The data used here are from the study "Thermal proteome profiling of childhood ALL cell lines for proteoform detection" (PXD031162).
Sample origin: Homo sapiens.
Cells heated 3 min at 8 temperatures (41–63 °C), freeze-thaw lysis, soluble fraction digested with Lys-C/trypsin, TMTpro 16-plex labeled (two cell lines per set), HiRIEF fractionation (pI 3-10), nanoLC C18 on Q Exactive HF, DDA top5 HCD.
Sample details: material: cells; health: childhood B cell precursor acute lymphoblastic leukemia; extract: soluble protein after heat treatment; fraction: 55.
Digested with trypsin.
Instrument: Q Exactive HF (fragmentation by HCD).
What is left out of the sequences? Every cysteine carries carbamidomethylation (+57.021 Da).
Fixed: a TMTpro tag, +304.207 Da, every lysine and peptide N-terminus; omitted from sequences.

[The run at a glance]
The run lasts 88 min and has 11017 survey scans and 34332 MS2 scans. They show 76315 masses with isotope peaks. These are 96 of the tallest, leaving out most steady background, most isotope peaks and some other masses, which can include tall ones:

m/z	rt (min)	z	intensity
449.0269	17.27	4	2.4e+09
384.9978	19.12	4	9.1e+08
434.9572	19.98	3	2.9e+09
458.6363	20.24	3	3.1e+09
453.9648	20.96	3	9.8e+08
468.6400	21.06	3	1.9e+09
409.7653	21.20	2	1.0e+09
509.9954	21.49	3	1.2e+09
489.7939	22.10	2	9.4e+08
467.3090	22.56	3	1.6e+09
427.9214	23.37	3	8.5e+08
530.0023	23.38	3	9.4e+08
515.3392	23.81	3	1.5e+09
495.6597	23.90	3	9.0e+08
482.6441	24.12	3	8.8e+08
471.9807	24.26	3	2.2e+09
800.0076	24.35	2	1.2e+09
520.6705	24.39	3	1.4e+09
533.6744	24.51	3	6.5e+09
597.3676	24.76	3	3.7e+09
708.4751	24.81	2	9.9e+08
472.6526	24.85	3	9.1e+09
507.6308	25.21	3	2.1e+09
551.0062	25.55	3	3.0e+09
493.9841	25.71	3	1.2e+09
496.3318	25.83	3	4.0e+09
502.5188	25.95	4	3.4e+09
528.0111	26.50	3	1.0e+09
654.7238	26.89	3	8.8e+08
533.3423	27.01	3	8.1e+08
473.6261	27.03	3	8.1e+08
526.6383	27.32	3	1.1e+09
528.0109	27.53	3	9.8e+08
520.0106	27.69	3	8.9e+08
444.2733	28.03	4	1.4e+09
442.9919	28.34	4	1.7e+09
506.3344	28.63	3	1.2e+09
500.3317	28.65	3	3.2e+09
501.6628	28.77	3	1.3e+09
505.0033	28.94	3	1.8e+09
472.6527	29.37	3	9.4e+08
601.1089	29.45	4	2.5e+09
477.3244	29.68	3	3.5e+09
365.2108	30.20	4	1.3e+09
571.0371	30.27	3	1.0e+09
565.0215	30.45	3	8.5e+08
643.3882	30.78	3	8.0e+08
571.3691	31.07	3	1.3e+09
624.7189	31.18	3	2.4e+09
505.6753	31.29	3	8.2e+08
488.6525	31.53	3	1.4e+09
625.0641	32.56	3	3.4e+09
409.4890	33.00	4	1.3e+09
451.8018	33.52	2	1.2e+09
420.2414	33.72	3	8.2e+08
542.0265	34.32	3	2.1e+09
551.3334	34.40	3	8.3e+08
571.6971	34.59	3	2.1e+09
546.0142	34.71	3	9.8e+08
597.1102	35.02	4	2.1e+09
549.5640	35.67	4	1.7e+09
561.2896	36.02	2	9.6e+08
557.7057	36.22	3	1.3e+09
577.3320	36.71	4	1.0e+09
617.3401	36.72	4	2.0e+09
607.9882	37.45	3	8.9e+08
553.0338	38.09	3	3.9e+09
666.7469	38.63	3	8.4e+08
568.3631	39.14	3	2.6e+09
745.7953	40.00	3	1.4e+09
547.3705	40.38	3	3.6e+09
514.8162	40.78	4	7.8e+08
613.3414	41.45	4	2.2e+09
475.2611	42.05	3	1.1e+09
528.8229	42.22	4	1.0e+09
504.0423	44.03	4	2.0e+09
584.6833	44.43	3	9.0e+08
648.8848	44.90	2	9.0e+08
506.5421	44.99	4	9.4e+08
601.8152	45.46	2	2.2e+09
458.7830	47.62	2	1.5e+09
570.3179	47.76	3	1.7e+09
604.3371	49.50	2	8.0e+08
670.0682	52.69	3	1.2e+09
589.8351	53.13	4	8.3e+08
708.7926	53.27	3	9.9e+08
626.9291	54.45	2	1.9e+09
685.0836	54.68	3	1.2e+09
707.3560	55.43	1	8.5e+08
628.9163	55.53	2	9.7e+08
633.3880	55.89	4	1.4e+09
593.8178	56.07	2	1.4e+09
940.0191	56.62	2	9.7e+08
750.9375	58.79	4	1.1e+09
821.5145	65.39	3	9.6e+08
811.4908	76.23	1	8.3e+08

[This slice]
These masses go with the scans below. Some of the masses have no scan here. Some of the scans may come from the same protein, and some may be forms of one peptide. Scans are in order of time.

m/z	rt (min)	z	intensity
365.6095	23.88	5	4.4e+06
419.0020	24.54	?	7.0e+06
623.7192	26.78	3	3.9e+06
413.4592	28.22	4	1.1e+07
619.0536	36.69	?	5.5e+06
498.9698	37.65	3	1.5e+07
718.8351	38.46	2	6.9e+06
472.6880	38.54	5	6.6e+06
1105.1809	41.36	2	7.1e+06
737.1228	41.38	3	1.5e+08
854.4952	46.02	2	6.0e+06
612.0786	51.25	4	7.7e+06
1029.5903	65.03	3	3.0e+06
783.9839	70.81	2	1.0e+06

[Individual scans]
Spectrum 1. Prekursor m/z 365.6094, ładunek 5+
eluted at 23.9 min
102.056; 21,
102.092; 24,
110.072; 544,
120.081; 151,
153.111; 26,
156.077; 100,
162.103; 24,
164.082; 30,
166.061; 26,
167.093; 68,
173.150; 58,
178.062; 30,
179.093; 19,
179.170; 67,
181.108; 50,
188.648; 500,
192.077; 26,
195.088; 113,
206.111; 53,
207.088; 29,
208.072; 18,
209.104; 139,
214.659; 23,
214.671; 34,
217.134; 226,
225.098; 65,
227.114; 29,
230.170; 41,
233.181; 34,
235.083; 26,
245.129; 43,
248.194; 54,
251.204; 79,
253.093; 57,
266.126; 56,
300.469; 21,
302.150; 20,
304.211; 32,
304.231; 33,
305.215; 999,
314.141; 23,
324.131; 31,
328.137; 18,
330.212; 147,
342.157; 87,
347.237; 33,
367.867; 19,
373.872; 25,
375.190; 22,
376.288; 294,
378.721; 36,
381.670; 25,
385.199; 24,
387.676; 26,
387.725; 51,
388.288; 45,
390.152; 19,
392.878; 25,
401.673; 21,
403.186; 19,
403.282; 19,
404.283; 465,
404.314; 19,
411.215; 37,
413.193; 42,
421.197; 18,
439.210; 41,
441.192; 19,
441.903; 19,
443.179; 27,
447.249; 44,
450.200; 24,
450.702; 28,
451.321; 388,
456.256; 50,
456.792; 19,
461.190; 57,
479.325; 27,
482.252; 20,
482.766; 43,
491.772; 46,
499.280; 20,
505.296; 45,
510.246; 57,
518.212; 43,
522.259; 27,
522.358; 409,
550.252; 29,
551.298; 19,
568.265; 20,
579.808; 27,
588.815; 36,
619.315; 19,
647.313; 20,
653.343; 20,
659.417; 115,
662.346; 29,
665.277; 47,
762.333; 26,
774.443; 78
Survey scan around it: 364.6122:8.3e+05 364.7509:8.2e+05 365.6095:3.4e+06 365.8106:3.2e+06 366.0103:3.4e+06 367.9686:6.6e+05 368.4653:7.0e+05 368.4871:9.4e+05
Top hit: VPFGHAHN(deam)HAK (firm)
Source protein: Armadillo repeat-containing protein 6 (ARMC6, Q6NXE6)
Labelled peaks:
imm(H)	110.072
imm(F)	120.081
GHA internal	266.126
PFG internal	302.150
intact tag	305.215
AHN(deam) internal	324.131
y3++	330.212
FGH internal	342.157
y7+++	373.872
a1+	376.288
y4++	387.725
HN(deam)H internal	390.152
y8+++	392.878
GHAH internal	403.186
b1+	404.283
FGHA internal	413.193
PFGH internal	439.210
y9+++	441.903
y1+	451.321
y5++	456.256
HAHN(deam) internal	461.190
y6++	491.772
PFGHA internal	510.246
y2+	522.358
y8++	588.815
y3+	659.417
y9++	662.346
y4+	774.443

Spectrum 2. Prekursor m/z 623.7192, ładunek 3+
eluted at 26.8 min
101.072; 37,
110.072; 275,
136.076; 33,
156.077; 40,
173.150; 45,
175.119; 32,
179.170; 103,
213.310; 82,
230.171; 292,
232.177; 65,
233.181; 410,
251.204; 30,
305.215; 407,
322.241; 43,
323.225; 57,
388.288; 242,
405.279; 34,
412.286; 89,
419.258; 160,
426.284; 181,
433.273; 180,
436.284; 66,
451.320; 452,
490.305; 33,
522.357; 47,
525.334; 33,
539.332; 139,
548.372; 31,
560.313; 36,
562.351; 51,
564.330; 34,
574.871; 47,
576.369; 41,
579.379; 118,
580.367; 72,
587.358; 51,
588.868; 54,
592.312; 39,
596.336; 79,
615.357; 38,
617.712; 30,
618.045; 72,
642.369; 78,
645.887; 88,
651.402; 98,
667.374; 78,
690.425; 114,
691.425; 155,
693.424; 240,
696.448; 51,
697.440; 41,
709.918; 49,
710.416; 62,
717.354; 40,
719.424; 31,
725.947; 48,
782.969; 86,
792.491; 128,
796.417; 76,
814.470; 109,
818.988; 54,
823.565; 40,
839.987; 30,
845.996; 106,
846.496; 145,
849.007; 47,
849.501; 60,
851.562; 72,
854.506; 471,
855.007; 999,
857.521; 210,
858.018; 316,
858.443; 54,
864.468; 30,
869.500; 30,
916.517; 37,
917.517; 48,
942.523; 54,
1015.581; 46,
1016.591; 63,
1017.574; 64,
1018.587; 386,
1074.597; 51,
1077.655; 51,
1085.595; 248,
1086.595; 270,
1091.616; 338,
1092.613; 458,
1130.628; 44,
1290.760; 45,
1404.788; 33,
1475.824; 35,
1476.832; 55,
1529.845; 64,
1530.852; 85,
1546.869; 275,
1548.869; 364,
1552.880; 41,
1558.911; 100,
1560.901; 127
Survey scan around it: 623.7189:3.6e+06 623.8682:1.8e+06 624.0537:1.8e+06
Top hit: NKPEVNQK (firm)
Source protein: Kinesin-like protein KIF11 (KIF11, P52732)
Labelled peaks:
imm(Q)	101.072
intact tag	305.215
b1+	419.258
b2++	426.284
y1+	451.320
b4++	539.332
y2-NH3+	562.351
y2+	579.379
b5++	588.868
p-H2O+++	617.712
p-NH3+++	618.045
b6++	645.887
y3+	693.424
b7++	709.918
b7++ M+1	710.416
y7++	725.947
y4+	792.491
a2+	823.565
b2+	851.562
y6+	1018.587
b4+	1077.655
b6+	1290.760

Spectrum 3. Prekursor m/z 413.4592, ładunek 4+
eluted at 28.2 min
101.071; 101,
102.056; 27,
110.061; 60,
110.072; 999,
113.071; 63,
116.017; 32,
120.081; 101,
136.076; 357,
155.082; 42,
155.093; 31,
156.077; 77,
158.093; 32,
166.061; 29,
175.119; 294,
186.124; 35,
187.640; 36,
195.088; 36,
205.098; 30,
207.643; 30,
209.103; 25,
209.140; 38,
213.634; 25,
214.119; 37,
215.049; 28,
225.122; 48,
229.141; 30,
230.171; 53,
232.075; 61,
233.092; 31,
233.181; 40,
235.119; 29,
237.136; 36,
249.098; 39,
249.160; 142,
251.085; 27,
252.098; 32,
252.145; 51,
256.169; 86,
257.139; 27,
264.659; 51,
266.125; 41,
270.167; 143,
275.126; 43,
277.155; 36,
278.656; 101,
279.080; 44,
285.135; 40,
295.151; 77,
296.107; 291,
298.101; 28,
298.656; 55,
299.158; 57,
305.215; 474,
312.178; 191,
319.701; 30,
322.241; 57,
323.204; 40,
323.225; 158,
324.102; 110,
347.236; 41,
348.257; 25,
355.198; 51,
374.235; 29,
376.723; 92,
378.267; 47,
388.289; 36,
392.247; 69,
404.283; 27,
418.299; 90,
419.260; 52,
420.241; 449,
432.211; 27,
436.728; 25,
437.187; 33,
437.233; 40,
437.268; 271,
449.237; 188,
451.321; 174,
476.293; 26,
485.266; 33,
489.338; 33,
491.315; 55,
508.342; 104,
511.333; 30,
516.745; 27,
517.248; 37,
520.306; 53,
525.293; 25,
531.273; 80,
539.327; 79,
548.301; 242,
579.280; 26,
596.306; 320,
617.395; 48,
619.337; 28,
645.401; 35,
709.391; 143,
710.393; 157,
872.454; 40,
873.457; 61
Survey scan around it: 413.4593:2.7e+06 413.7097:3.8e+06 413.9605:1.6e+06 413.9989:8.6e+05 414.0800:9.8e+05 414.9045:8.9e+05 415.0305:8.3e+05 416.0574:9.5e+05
Top hit: DQACYIFHHR (firm)
Source protein: Large ribosomal subunit protein mL37 (MRPL37, Q9BZE1)
Labelled peaks:
imm(Q)	101.071
imm(H)	110.072
imm(F)	120.081
imm(Y)	136.076
y1-NH3+	158.093
y1+	175.119
y3++	225.122
AC internal	232.075
y5+++	237.136
YI-CO internal	249.160
FH-CO internal	257.139
HH internal	275.126
YI internal	277.155
FH internal	285.135
y2-NH3+	295.151
CY-CO internal	296.107
y4++	298.656
intact tag	305.215
y2+	312.178
CY internal	324.102
y5++	355.198
a1+	392.247
b1+	420.241
y3-NH3+	432.211
y6++	436.728
CYI internal	437.187
y3+	449.237
y7++	516.745
a2+	520.306
b2-NH3+	531.273
b2+	548.301
y4-NH3+	579.280
y4+	596.306
b3+	619.337
y5+	709.391
y6+	872.454

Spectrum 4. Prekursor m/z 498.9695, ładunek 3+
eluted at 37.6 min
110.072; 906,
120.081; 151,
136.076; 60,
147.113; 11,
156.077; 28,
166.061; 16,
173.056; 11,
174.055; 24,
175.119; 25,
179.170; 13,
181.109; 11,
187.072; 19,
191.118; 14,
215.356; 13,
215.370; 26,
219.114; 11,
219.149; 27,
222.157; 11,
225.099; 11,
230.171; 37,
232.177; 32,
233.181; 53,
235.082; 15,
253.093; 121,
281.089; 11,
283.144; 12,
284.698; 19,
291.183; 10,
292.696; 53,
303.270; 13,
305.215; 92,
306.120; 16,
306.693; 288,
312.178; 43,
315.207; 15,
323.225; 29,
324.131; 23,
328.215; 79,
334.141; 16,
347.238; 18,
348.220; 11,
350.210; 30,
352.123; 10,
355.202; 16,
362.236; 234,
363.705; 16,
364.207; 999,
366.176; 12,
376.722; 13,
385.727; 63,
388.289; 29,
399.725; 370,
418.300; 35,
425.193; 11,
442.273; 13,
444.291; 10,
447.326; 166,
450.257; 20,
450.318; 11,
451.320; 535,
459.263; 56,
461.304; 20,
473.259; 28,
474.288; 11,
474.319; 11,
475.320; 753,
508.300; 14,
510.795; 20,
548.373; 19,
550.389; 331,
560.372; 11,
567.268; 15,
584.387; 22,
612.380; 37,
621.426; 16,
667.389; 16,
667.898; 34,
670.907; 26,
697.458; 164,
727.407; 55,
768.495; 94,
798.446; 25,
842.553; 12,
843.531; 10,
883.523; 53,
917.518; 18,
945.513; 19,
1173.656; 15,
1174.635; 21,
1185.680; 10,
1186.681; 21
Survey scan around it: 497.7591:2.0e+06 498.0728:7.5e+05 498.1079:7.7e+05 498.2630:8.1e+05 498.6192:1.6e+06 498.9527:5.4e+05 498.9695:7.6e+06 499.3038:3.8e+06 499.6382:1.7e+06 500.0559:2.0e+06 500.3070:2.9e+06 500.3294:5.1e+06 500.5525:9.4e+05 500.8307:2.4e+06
Top hit: GIHDAFVK (firm)
Source protein: Succinate-semialdehyde dehydrogenase, mitochondrial (ALDH5A1, P51649)
Labelled peaks:
imm(H)	110.072
imm(F)	120.081
DA internal	187.072
AF-CO internal	191.118
AF internal	219.114
HD-CO internal	225.099
HD internal	253.093
intact tag	305.215
b3++	306.693
HDA internal	324.131
DAF internal	334.141
b4-H2O++	355.202
b1+	362.236
b4++	364.207
IHD internal	366.176
b5++	399.725
a2+	447.326
y1+	451.320
b6++	473.259
b2+	475.320
y6++	510.795
y2+	550.389
a3+	584.387
b3+	612.380
y3+	697.458
b4+	727.407
y4+	768.495
b5+	798.446
y5+	883.523
a6+	917.518
b6+	945.513

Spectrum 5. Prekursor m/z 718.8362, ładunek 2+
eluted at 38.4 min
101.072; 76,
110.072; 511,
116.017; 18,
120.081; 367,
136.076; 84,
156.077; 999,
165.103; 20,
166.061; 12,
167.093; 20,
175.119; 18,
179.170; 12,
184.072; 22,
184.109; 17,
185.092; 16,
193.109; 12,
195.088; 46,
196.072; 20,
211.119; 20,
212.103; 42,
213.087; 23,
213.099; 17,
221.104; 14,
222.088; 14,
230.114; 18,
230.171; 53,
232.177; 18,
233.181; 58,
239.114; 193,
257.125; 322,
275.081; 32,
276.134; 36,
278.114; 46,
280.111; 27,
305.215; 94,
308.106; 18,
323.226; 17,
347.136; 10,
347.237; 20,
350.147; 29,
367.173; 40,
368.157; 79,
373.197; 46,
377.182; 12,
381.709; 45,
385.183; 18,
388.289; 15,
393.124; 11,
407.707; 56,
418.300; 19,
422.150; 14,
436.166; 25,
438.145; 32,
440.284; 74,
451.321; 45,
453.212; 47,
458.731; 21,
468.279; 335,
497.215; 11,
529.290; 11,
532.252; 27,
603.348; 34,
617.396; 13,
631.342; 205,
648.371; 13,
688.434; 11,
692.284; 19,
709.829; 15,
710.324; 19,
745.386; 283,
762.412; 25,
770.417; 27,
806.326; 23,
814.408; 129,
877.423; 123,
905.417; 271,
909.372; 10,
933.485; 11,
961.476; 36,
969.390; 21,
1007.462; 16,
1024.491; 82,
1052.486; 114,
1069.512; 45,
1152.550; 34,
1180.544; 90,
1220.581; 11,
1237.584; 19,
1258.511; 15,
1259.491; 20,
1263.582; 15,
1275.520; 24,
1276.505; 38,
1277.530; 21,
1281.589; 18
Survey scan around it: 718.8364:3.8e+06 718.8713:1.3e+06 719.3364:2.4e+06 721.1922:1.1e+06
Top hit: YYNCFQTH (firm)
Source protein: Zinc finger protein 618 (ZNF618, Q5T7W0)
Labelled peaks:
imm(Q)	101.072
imm(H)	110.072
imm(F)	120.081
imm(Y)	136.076
y1+	156.077
QT-H2O internal	212.103
QT internal	230.114
y2-H2O+	239.114
y2+	257.125
NC internal	275.081
FQ internal	276.134
YN internal	278.114
CF-CO internal	280.111
intact tag	305.215
CF internal	308.106
y3-H2O+	367.173
y3-NH3+	368.157
FQT internal	377.182
y3+	385.183
NCF internal	422.150
CFQ internal	436.166
YNC internal	438.145
a1+	440.284
b1+	468.279
y4+	532.252
a2+	603.348
b2+	631.342
y5+	692.284
p-H2O++	709.829
p-NH3++	710.324
b3+	745.386
y6+	806.326
a4+	877.423
b4+	905.417
y7+	969.390
a5+	1024.491
b5+	1052.486
a6+	1152.550
b6+	1180.544
b7-H2O+	1263.582
b7+	1281.589

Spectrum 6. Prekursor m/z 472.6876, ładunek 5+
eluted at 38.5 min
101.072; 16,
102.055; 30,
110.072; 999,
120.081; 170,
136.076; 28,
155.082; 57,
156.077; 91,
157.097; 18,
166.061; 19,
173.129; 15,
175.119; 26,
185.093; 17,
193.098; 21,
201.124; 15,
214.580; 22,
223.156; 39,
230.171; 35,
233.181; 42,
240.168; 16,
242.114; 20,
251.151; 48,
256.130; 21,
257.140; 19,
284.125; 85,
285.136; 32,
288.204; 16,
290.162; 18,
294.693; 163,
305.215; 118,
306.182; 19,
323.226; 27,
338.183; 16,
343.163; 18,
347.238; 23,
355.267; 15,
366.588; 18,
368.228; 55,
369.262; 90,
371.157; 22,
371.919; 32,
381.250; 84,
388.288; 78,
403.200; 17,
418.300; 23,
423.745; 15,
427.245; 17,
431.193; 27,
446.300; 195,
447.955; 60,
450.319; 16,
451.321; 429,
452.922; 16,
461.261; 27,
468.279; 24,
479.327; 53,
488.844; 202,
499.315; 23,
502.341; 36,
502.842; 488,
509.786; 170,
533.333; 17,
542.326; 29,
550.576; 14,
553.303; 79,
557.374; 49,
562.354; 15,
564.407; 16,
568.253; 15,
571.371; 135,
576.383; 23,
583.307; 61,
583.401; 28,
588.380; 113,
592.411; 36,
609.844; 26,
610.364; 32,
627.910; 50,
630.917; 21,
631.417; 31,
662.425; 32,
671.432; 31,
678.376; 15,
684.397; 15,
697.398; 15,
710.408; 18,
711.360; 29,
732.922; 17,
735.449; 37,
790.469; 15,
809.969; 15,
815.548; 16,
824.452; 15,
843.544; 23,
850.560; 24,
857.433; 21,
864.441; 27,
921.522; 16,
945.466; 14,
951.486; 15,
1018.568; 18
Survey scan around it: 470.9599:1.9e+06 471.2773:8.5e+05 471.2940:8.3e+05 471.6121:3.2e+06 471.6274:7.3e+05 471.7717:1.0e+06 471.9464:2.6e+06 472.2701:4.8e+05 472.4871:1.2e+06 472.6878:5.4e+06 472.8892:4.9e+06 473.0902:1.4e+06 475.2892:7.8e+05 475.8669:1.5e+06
Top hit: KPGIHLSPGEFHK (firm)
Source protein: Thiosulfate sulfurtransferase/rhodanese-like domain-containing protein 2 (TSTD2, Q5T7W7)
Labelled peaks:
imm(E)	102.055
imm(H)	110.072
imm(F)	120.081
PG internal	155.082
SP-CO internal	157.097
LS-CO internal	173.129
SP internal	185.093
LS internal	201.124
IH-CO internal	223.156
SPG internal	242.114
IH internal	251.151
FH-CO internal	257.140
PGE internal	284.125
FH internal	285.136
y2++	294.693
intact tag	305.215
HLS internal	338.183
y3++	368.228
b1++	369.262
SPGE internal	371.157
b5+++	381.250
y4-H2O++	423.745
PGEF internal	431.193
b3++	446.300
b7+++	447.955
y1+	451.321
y5++	461.261
b9+++	499.315
b4++	502.842
y6++	509.786
b10+++	542.326
y7++	553.303
PGEFH internal	568.253
b5++	571.371
y2+	588.380
y8++	609.844
b6++	627.910
b7-H2O++	662.425
b7++	671.432
y9++	678.376
y3+	735.449
y6+	1018.568

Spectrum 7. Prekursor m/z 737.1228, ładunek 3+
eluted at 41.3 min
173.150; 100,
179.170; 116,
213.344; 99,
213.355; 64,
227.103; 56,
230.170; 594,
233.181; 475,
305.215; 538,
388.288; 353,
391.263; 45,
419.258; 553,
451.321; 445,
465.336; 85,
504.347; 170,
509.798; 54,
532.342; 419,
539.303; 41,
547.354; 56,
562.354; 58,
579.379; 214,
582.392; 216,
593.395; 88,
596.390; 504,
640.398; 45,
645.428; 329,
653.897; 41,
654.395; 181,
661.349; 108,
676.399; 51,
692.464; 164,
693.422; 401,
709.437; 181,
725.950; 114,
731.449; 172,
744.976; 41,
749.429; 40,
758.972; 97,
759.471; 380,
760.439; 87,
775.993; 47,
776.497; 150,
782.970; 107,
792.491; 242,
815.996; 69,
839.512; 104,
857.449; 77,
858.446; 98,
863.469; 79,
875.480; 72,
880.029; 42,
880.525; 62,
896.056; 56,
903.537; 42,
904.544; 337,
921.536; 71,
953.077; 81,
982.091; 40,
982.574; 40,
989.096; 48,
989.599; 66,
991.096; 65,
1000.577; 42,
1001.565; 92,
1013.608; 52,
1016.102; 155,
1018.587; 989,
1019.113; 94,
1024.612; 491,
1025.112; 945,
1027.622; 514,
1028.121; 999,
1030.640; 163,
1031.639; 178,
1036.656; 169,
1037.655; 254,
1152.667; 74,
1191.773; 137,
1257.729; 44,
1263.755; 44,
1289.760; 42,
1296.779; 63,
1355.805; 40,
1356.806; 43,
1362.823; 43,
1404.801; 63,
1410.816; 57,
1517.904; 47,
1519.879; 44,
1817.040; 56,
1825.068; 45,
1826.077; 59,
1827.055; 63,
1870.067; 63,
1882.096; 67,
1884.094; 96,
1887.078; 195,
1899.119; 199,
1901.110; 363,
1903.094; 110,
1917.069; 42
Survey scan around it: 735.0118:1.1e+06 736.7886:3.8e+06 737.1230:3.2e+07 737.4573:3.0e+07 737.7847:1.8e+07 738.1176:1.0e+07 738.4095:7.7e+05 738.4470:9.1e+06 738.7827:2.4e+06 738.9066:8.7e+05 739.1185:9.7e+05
Against scan 2, this peptide measures about 340.21 Da heavier. The peaks in common include scan 2's b1+, y1+, y2+, y3+, y4+, y6+ and y7++. Moved by the same mass, divided by the ion's charge: that scan's b2+ to 1191.773 (b5+ here), b2++ to 596.390 (b5++ here), b4++ to 709.437 (b7++ here), b5++ to 758.972 (b8++ here), b6++ to 815.996 (b9++ here).
Top hit: NILNKPEVNQK (firm)
Source protein: Kinesin-like protein KIF11 (KIF11, P52732)
Labelled peaks:
intact tag	305.215
a1+	391.263
b1+	419.258
y1+	451.321
a2+	504.347
y6++	509.798
b2+	532.342
y2-NH3+	562.354
y2+	579.379
b5++	596.390
b3+	645.428
y3-NH3+	676.399
y3+	693.422
b7++	709.437
y7++	725.950
p-NH3+++	731.449
b8++	758.972
b4+	759.471
y8++	782.970
y4+	792.491
b9++	815.996
y9++	839.512
b10++	880.029
b10++ M+1	880.525
y10++	896.056
y5+	921.536
y6-H2O+	1000.577
y6-NH3+	1001.565
y6+	1018.587
b5+	1191.773

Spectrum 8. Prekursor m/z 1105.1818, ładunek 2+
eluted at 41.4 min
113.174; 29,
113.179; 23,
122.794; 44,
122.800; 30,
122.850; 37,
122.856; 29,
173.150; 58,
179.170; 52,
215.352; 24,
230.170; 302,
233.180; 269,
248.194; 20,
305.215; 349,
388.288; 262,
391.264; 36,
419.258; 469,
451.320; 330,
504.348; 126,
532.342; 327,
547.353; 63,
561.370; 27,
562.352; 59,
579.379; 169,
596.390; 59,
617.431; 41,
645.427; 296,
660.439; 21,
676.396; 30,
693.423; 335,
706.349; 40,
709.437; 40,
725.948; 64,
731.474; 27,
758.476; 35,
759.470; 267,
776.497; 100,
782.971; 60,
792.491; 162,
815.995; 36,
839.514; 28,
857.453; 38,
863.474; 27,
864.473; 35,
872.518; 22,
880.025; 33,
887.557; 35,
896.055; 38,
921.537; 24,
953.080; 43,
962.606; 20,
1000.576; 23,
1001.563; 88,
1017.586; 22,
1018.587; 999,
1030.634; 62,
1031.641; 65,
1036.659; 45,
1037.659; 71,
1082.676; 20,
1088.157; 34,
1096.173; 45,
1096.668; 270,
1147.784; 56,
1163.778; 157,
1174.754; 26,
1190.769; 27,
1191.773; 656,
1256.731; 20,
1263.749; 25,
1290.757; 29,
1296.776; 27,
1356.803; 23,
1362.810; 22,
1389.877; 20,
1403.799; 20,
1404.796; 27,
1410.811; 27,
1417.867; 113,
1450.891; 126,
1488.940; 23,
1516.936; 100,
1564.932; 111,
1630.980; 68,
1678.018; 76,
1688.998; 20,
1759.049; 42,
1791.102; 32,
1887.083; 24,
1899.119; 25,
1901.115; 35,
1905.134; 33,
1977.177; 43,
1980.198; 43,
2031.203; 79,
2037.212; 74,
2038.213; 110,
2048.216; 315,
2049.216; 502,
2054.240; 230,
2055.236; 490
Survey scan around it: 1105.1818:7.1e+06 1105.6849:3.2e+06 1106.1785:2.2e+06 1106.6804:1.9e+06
The same neutral mass as scan 7, in a different charge state and at about the same time. Shared peaks include scan 7's y3+, y4+, y5+, y6+, y7++, y8++, y9++ and y10++.
Top hit: NILNKPEVNQK (firm)
Source protein: Kinesin-like protein KIF11 (KIF11, P52732)
Labelled peaks:
intact tag	305.215
a1+	391.264
b1+	419.258
y1+	451.320
a2+	504.348
b2+	532.342
NK internal	547.353
y2-H2O+	561.370
y2-NH3+	562.352
y2+	579.379
b5++	596.390
a3+	617.431
b3+	645.427
LNK internal	660.439
y3-NH3+	676.396
y3+	693.423
b7++	709.437
y7++	725.948
a4+	731.474
KPEV internal	758.476
b4+	759.470
y8++	782.971
y4+	792.491
b9++	815.995
y9++	839.514
b10++	880.025
y10++	896.055
y5+	921.537
y6-H2O+	1000.576
y6-NH3+	1001.563
y6+	1018.587
p-H2O++	1096.173
p-NH3++	1096.668
a5+	1163.778
b5-NH3+	1174.754
b5+	1191.773
a7+	1389.877
b7+	1417.867
y7+	1450.891
a8+	1488.940
b8+	1516.936
y8+	1564.932
b9+	1630.980
y9+	1678.018
b10+	1759.049
y10+	1791.102

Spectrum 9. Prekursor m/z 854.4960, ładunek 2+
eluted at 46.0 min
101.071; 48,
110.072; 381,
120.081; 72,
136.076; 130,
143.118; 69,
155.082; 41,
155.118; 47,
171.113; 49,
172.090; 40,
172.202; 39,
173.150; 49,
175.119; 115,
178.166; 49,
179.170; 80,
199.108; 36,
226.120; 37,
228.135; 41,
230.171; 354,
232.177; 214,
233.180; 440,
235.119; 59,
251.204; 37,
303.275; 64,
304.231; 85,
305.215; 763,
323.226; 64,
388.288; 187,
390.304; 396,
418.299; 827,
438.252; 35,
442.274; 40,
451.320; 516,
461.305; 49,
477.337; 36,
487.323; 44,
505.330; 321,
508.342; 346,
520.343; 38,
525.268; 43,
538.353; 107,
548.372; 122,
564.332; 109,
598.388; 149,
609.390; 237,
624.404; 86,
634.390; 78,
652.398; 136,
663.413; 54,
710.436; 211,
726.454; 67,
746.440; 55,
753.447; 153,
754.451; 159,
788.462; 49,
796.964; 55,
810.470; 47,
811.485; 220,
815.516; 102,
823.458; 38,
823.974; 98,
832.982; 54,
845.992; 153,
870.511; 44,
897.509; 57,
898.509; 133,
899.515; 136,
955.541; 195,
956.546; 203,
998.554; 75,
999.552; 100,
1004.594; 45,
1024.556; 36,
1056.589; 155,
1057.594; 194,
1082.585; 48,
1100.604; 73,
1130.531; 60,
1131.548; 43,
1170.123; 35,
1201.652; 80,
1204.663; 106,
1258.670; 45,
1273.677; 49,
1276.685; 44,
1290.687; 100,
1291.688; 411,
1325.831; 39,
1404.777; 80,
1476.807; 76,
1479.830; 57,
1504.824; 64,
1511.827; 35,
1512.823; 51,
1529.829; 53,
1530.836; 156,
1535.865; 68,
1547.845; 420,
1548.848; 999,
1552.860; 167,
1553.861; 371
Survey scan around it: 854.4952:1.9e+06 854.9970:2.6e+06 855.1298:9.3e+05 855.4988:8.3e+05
Top hit: ISFTGSTTTGK (firm)
Source protein: Succinate-semialdehyde dehydrogenase, mitochondrial (ALDH5A1, P51649)
Labelled peaks:
imm(F)	120.081
intact tag	305.215
a1+	390.304
b1+	418.299
y1+	451.320
a2+	477.337
b2-H2O+	487.323
b2+	505.330
y2+	508.342
y3+	609.390
a3+	624.404
b3-H2O+	634.390
b3+	652.398
y4+	710.436
b4+	753.447
b5+	810.470
y5+	811.485
b6+	897.509
y6+	898.509
y6+ M+1	899.515
y7+	955.541
y7+ M+1	956.546
b7+	998.554
y8+	1056.589
y8+ M+1	1057.594
y10+	1290.687

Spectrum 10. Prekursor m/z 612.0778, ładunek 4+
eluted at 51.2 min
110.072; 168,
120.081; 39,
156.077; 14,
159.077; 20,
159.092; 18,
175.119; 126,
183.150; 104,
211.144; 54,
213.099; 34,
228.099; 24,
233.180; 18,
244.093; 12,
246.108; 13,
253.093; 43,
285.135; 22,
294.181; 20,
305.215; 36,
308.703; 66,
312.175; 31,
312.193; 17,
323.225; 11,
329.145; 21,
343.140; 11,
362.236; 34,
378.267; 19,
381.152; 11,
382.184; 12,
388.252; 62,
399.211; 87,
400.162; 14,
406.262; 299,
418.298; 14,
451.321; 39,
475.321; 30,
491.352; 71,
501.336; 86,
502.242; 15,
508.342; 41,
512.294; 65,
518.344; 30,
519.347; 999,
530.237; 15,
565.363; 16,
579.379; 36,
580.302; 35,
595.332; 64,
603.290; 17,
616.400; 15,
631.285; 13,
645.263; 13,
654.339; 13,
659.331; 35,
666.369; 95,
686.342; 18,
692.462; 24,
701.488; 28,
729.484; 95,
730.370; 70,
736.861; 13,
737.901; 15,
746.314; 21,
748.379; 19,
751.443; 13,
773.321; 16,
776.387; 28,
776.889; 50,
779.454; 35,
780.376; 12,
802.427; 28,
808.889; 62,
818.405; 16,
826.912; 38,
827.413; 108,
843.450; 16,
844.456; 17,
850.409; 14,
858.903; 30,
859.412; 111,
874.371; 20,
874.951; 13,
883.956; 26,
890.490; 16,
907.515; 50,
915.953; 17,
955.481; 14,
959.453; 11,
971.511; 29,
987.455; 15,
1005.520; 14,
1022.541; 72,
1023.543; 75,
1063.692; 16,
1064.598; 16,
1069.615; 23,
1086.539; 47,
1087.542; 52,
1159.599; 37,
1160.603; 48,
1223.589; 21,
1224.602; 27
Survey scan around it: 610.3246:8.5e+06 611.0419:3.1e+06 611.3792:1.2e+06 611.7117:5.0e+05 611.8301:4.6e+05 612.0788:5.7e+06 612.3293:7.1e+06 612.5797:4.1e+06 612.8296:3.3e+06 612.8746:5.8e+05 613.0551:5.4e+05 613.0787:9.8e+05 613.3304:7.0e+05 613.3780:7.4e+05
Top hit: TLPLTGSTFHDQIAM(ox)LSHR (firm)
Source protein: Double-stranded RNA-specific adenosine deaminase (ADAR, P55265)
Labelled peaks:
imm(H)	110.072
imm(F)	120.081
TG internal	159.077
y1+	175.119
LP-CO internal	183.150
LP internal	211.144
TGS-H2O internal	228.099
DQ internal	244.093
TGS internal	246.108
HD internal	253.093
FH internal	285.135
PLT-H2O internal	294.181
intact tag	305.215
y2+	312.175
PLT internal	312.193
a1+	378.267
HDQ internal	381.152
y3-NH3+	382.184
y3+	399.211
FHD internal	400.162
b1+	406.262
a2+	491.352
b2-H2O+	501.336
y4+	512.294
b2+	519.347
y5-CH4SO+	595.332
b3+	616.400
y5+	659.331
y6-CH4SO+	666.369
a4+	701.488
b4+	729.484
y6+	730.370
b11++	737.901
y7-CH4SO+	779.454
y15-CH4SO++	826.912
y7+	843.450
y7+ M+1	844.456
y15++	858.903
y8-CH4SO+	907.515
y8+	971.511
y9-CH4SO+	1022.541
y9-CH4SO+ M+1	1023.543
y9+	1086.539
y9+ M+1	1087.542
y10-CH4SO+	1159.599
y10-CH4SO+ M+1	1160.603
y10+	1223.589
y10+ M+1	1224.602

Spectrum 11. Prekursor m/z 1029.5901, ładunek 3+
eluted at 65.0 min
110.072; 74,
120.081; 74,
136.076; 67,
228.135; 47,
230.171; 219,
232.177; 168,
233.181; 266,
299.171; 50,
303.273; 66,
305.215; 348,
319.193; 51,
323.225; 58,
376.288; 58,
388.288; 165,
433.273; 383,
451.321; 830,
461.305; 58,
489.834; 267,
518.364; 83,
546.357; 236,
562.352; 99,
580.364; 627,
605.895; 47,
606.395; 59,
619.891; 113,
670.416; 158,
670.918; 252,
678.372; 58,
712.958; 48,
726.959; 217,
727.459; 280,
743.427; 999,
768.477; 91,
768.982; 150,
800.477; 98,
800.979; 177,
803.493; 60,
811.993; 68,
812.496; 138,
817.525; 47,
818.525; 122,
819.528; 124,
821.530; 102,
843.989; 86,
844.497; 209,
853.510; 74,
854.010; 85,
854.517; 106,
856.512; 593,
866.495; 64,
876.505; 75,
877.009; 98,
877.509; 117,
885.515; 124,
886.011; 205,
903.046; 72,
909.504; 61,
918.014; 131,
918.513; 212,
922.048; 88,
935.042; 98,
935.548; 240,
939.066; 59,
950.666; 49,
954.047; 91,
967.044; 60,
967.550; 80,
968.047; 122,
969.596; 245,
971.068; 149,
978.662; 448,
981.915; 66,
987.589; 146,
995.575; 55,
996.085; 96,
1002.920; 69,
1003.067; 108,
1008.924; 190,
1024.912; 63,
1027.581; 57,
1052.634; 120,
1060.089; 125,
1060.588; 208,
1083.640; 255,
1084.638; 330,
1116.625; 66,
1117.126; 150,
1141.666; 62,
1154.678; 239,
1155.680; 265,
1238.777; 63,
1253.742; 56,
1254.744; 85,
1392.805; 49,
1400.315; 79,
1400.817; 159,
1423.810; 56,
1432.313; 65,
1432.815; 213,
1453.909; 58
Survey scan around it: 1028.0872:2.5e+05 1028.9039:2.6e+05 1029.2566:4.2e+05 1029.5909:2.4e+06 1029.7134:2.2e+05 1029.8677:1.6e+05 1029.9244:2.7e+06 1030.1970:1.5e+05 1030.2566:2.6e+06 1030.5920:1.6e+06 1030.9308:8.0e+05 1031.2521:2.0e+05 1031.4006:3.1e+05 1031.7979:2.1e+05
Top hit: QIKPYTLM(ox)SM(ox)VANLLYEK (firm)
Source protein: Proteasome subunit beta type-3 (PSMB3, P49720)
Labelled peaks:
imm(Y)	136.076
NL internal	228.135
ANL internal	299.171
intact tag	305.215
b1+	433.273
y1+	451.321
b3++	489.834
a2+	518.364
b2+	546.357
y2-H2O+	562.352
y2+	580.364
b5++	619.891
b6++	670.416
b6++ M+1	670.918
b7++	726.959
b7++ M+1	727.459
y3+	743.427
b8++	800.477
b8++ M+1	800.979
b9++	843.989
y4+	856.512
a3+	950.666
b11++	967.044
b11++ M+1	967.550
b11++ M+2	968.047
y5+	969.596
b3+	978.662
y6+	1083.640
y6+ M+1	1084.638
y7+	1154.678
y7+ M+1	1155.680
b5+	1238.777
y8+	1253.742
y8+ M+1	1254.744
y10-CH4SO+	1423.810

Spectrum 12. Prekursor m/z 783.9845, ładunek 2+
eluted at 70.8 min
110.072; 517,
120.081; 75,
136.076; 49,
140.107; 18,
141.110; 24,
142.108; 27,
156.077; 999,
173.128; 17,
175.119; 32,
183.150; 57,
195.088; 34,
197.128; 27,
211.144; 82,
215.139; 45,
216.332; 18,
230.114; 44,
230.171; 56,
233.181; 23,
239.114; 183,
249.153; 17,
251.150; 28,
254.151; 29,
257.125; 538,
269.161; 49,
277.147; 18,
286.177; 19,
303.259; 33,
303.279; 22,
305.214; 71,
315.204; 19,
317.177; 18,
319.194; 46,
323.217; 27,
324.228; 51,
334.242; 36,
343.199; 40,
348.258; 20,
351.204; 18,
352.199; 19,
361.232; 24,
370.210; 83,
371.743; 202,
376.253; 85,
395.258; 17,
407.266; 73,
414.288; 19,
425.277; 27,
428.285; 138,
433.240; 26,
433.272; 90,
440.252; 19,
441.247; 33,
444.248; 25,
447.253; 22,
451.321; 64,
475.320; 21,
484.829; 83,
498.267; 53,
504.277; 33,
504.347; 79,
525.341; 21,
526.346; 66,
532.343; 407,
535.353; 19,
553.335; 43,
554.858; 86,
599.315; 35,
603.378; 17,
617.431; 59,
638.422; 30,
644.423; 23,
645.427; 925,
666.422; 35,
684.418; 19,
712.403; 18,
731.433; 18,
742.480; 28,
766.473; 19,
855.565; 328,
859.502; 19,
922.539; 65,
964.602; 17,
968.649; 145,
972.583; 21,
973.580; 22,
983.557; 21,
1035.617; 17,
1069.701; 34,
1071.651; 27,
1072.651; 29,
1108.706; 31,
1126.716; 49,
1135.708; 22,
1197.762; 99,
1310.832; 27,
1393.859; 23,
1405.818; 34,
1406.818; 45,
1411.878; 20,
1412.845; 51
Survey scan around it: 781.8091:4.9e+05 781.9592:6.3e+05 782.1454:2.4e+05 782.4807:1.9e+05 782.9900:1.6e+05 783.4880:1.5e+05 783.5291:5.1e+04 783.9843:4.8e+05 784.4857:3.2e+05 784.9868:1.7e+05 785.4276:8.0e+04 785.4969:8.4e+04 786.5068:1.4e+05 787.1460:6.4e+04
Top hit: AGVLPLLTGAITH (firm)
Source protein: Armadillo repeat-containing protein 6 (ARMC6, Q6NXE6)
Labelled peaks:
imm(H)	110.072
y1+	156.077
LP-CO internal	183.150
LT-H2O internal	197.128
LP internal	211.144
LT internal	215.139
TGA internal	230.114
y2-H2O+	239.114
y2+	257.125
AIT internal	286.177
intact tag	305.214
LPL internal	324.228
LTGA internal	343.199
a1+	348.258
y3-H2O+	352.199
y3+	370.210
b1+	376.253
PLLT internal	425.277
b2+	433.272
y4+	441.247
y5+	498.267
a3+	504.347
b3+	532.343
PLLTGA internal	553.335
y6+	599.315
a4+	617.431
b4+	645.427
y7+	712.403
b5+	742.480
b6+	855.565
y9+	922.539
b7+	968.649
y10+	1035.617
b8+	1069.701
b9-H2O+	1108.706
b9+	1126.716
b10+	1197.762
b11+	1310.832
b12+	1411.878

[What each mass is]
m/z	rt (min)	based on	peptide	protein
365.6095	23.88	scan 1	VPFGHAHN(deam)HAK	ARMC6
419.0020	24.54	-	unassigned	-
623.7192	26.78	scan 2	NKPEVNQK	KIF11
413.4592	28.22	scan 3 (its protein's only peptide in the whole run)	DQACYIFHHR	MRPL37 (rests on one peptide)
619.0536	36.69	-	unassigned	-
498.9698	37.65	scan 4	GIHDAFVK	ALDH5A1
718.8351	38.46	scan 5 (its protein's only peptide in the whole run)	YYNCFQTH	ZNF618 (rests on one peptide)
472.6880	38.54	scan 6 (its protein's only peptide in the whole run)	KPGIHLSPGEFHK	TSTD2 (rests on one peptide)
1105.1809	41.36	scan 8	NILNKPEVNQK	KIF11
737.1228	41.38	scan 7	NILNKPEVNQK	KIF11
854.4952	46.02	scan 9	ISFTGSTTTGK	ALDH5A1
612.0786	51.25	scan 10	TLPLTGSTFHDQIAM(ox)LSHR	ADAR
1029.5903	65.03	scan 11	QIKPYTLM(ox)SM(ox)VANLLYEK	PSMB3
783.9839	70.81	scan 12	AGVLPLLTGAITH	ARMC6

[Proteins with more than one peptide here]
- Scans 1 and 12: 2 peptides of Armadillo repeat-containing protein 6 (ARMC6, Q6NXE6). These scans cover residues 219-231 and 257-267 of its 501 residues.
- Scans 2, 7 and 8: 2 peptides of Kinesin-like protein KIF11 (KIF11, P52732). These scans cover residues 358-368 of its 1056 residues.
- Scans 4 and 9: 2 peptides of Succinate-semialdehyde dehydrogenase, mitochondrial (ALDH5A1, P51649). These scans cover residues 280-290 and 351-358 of its 535 residues.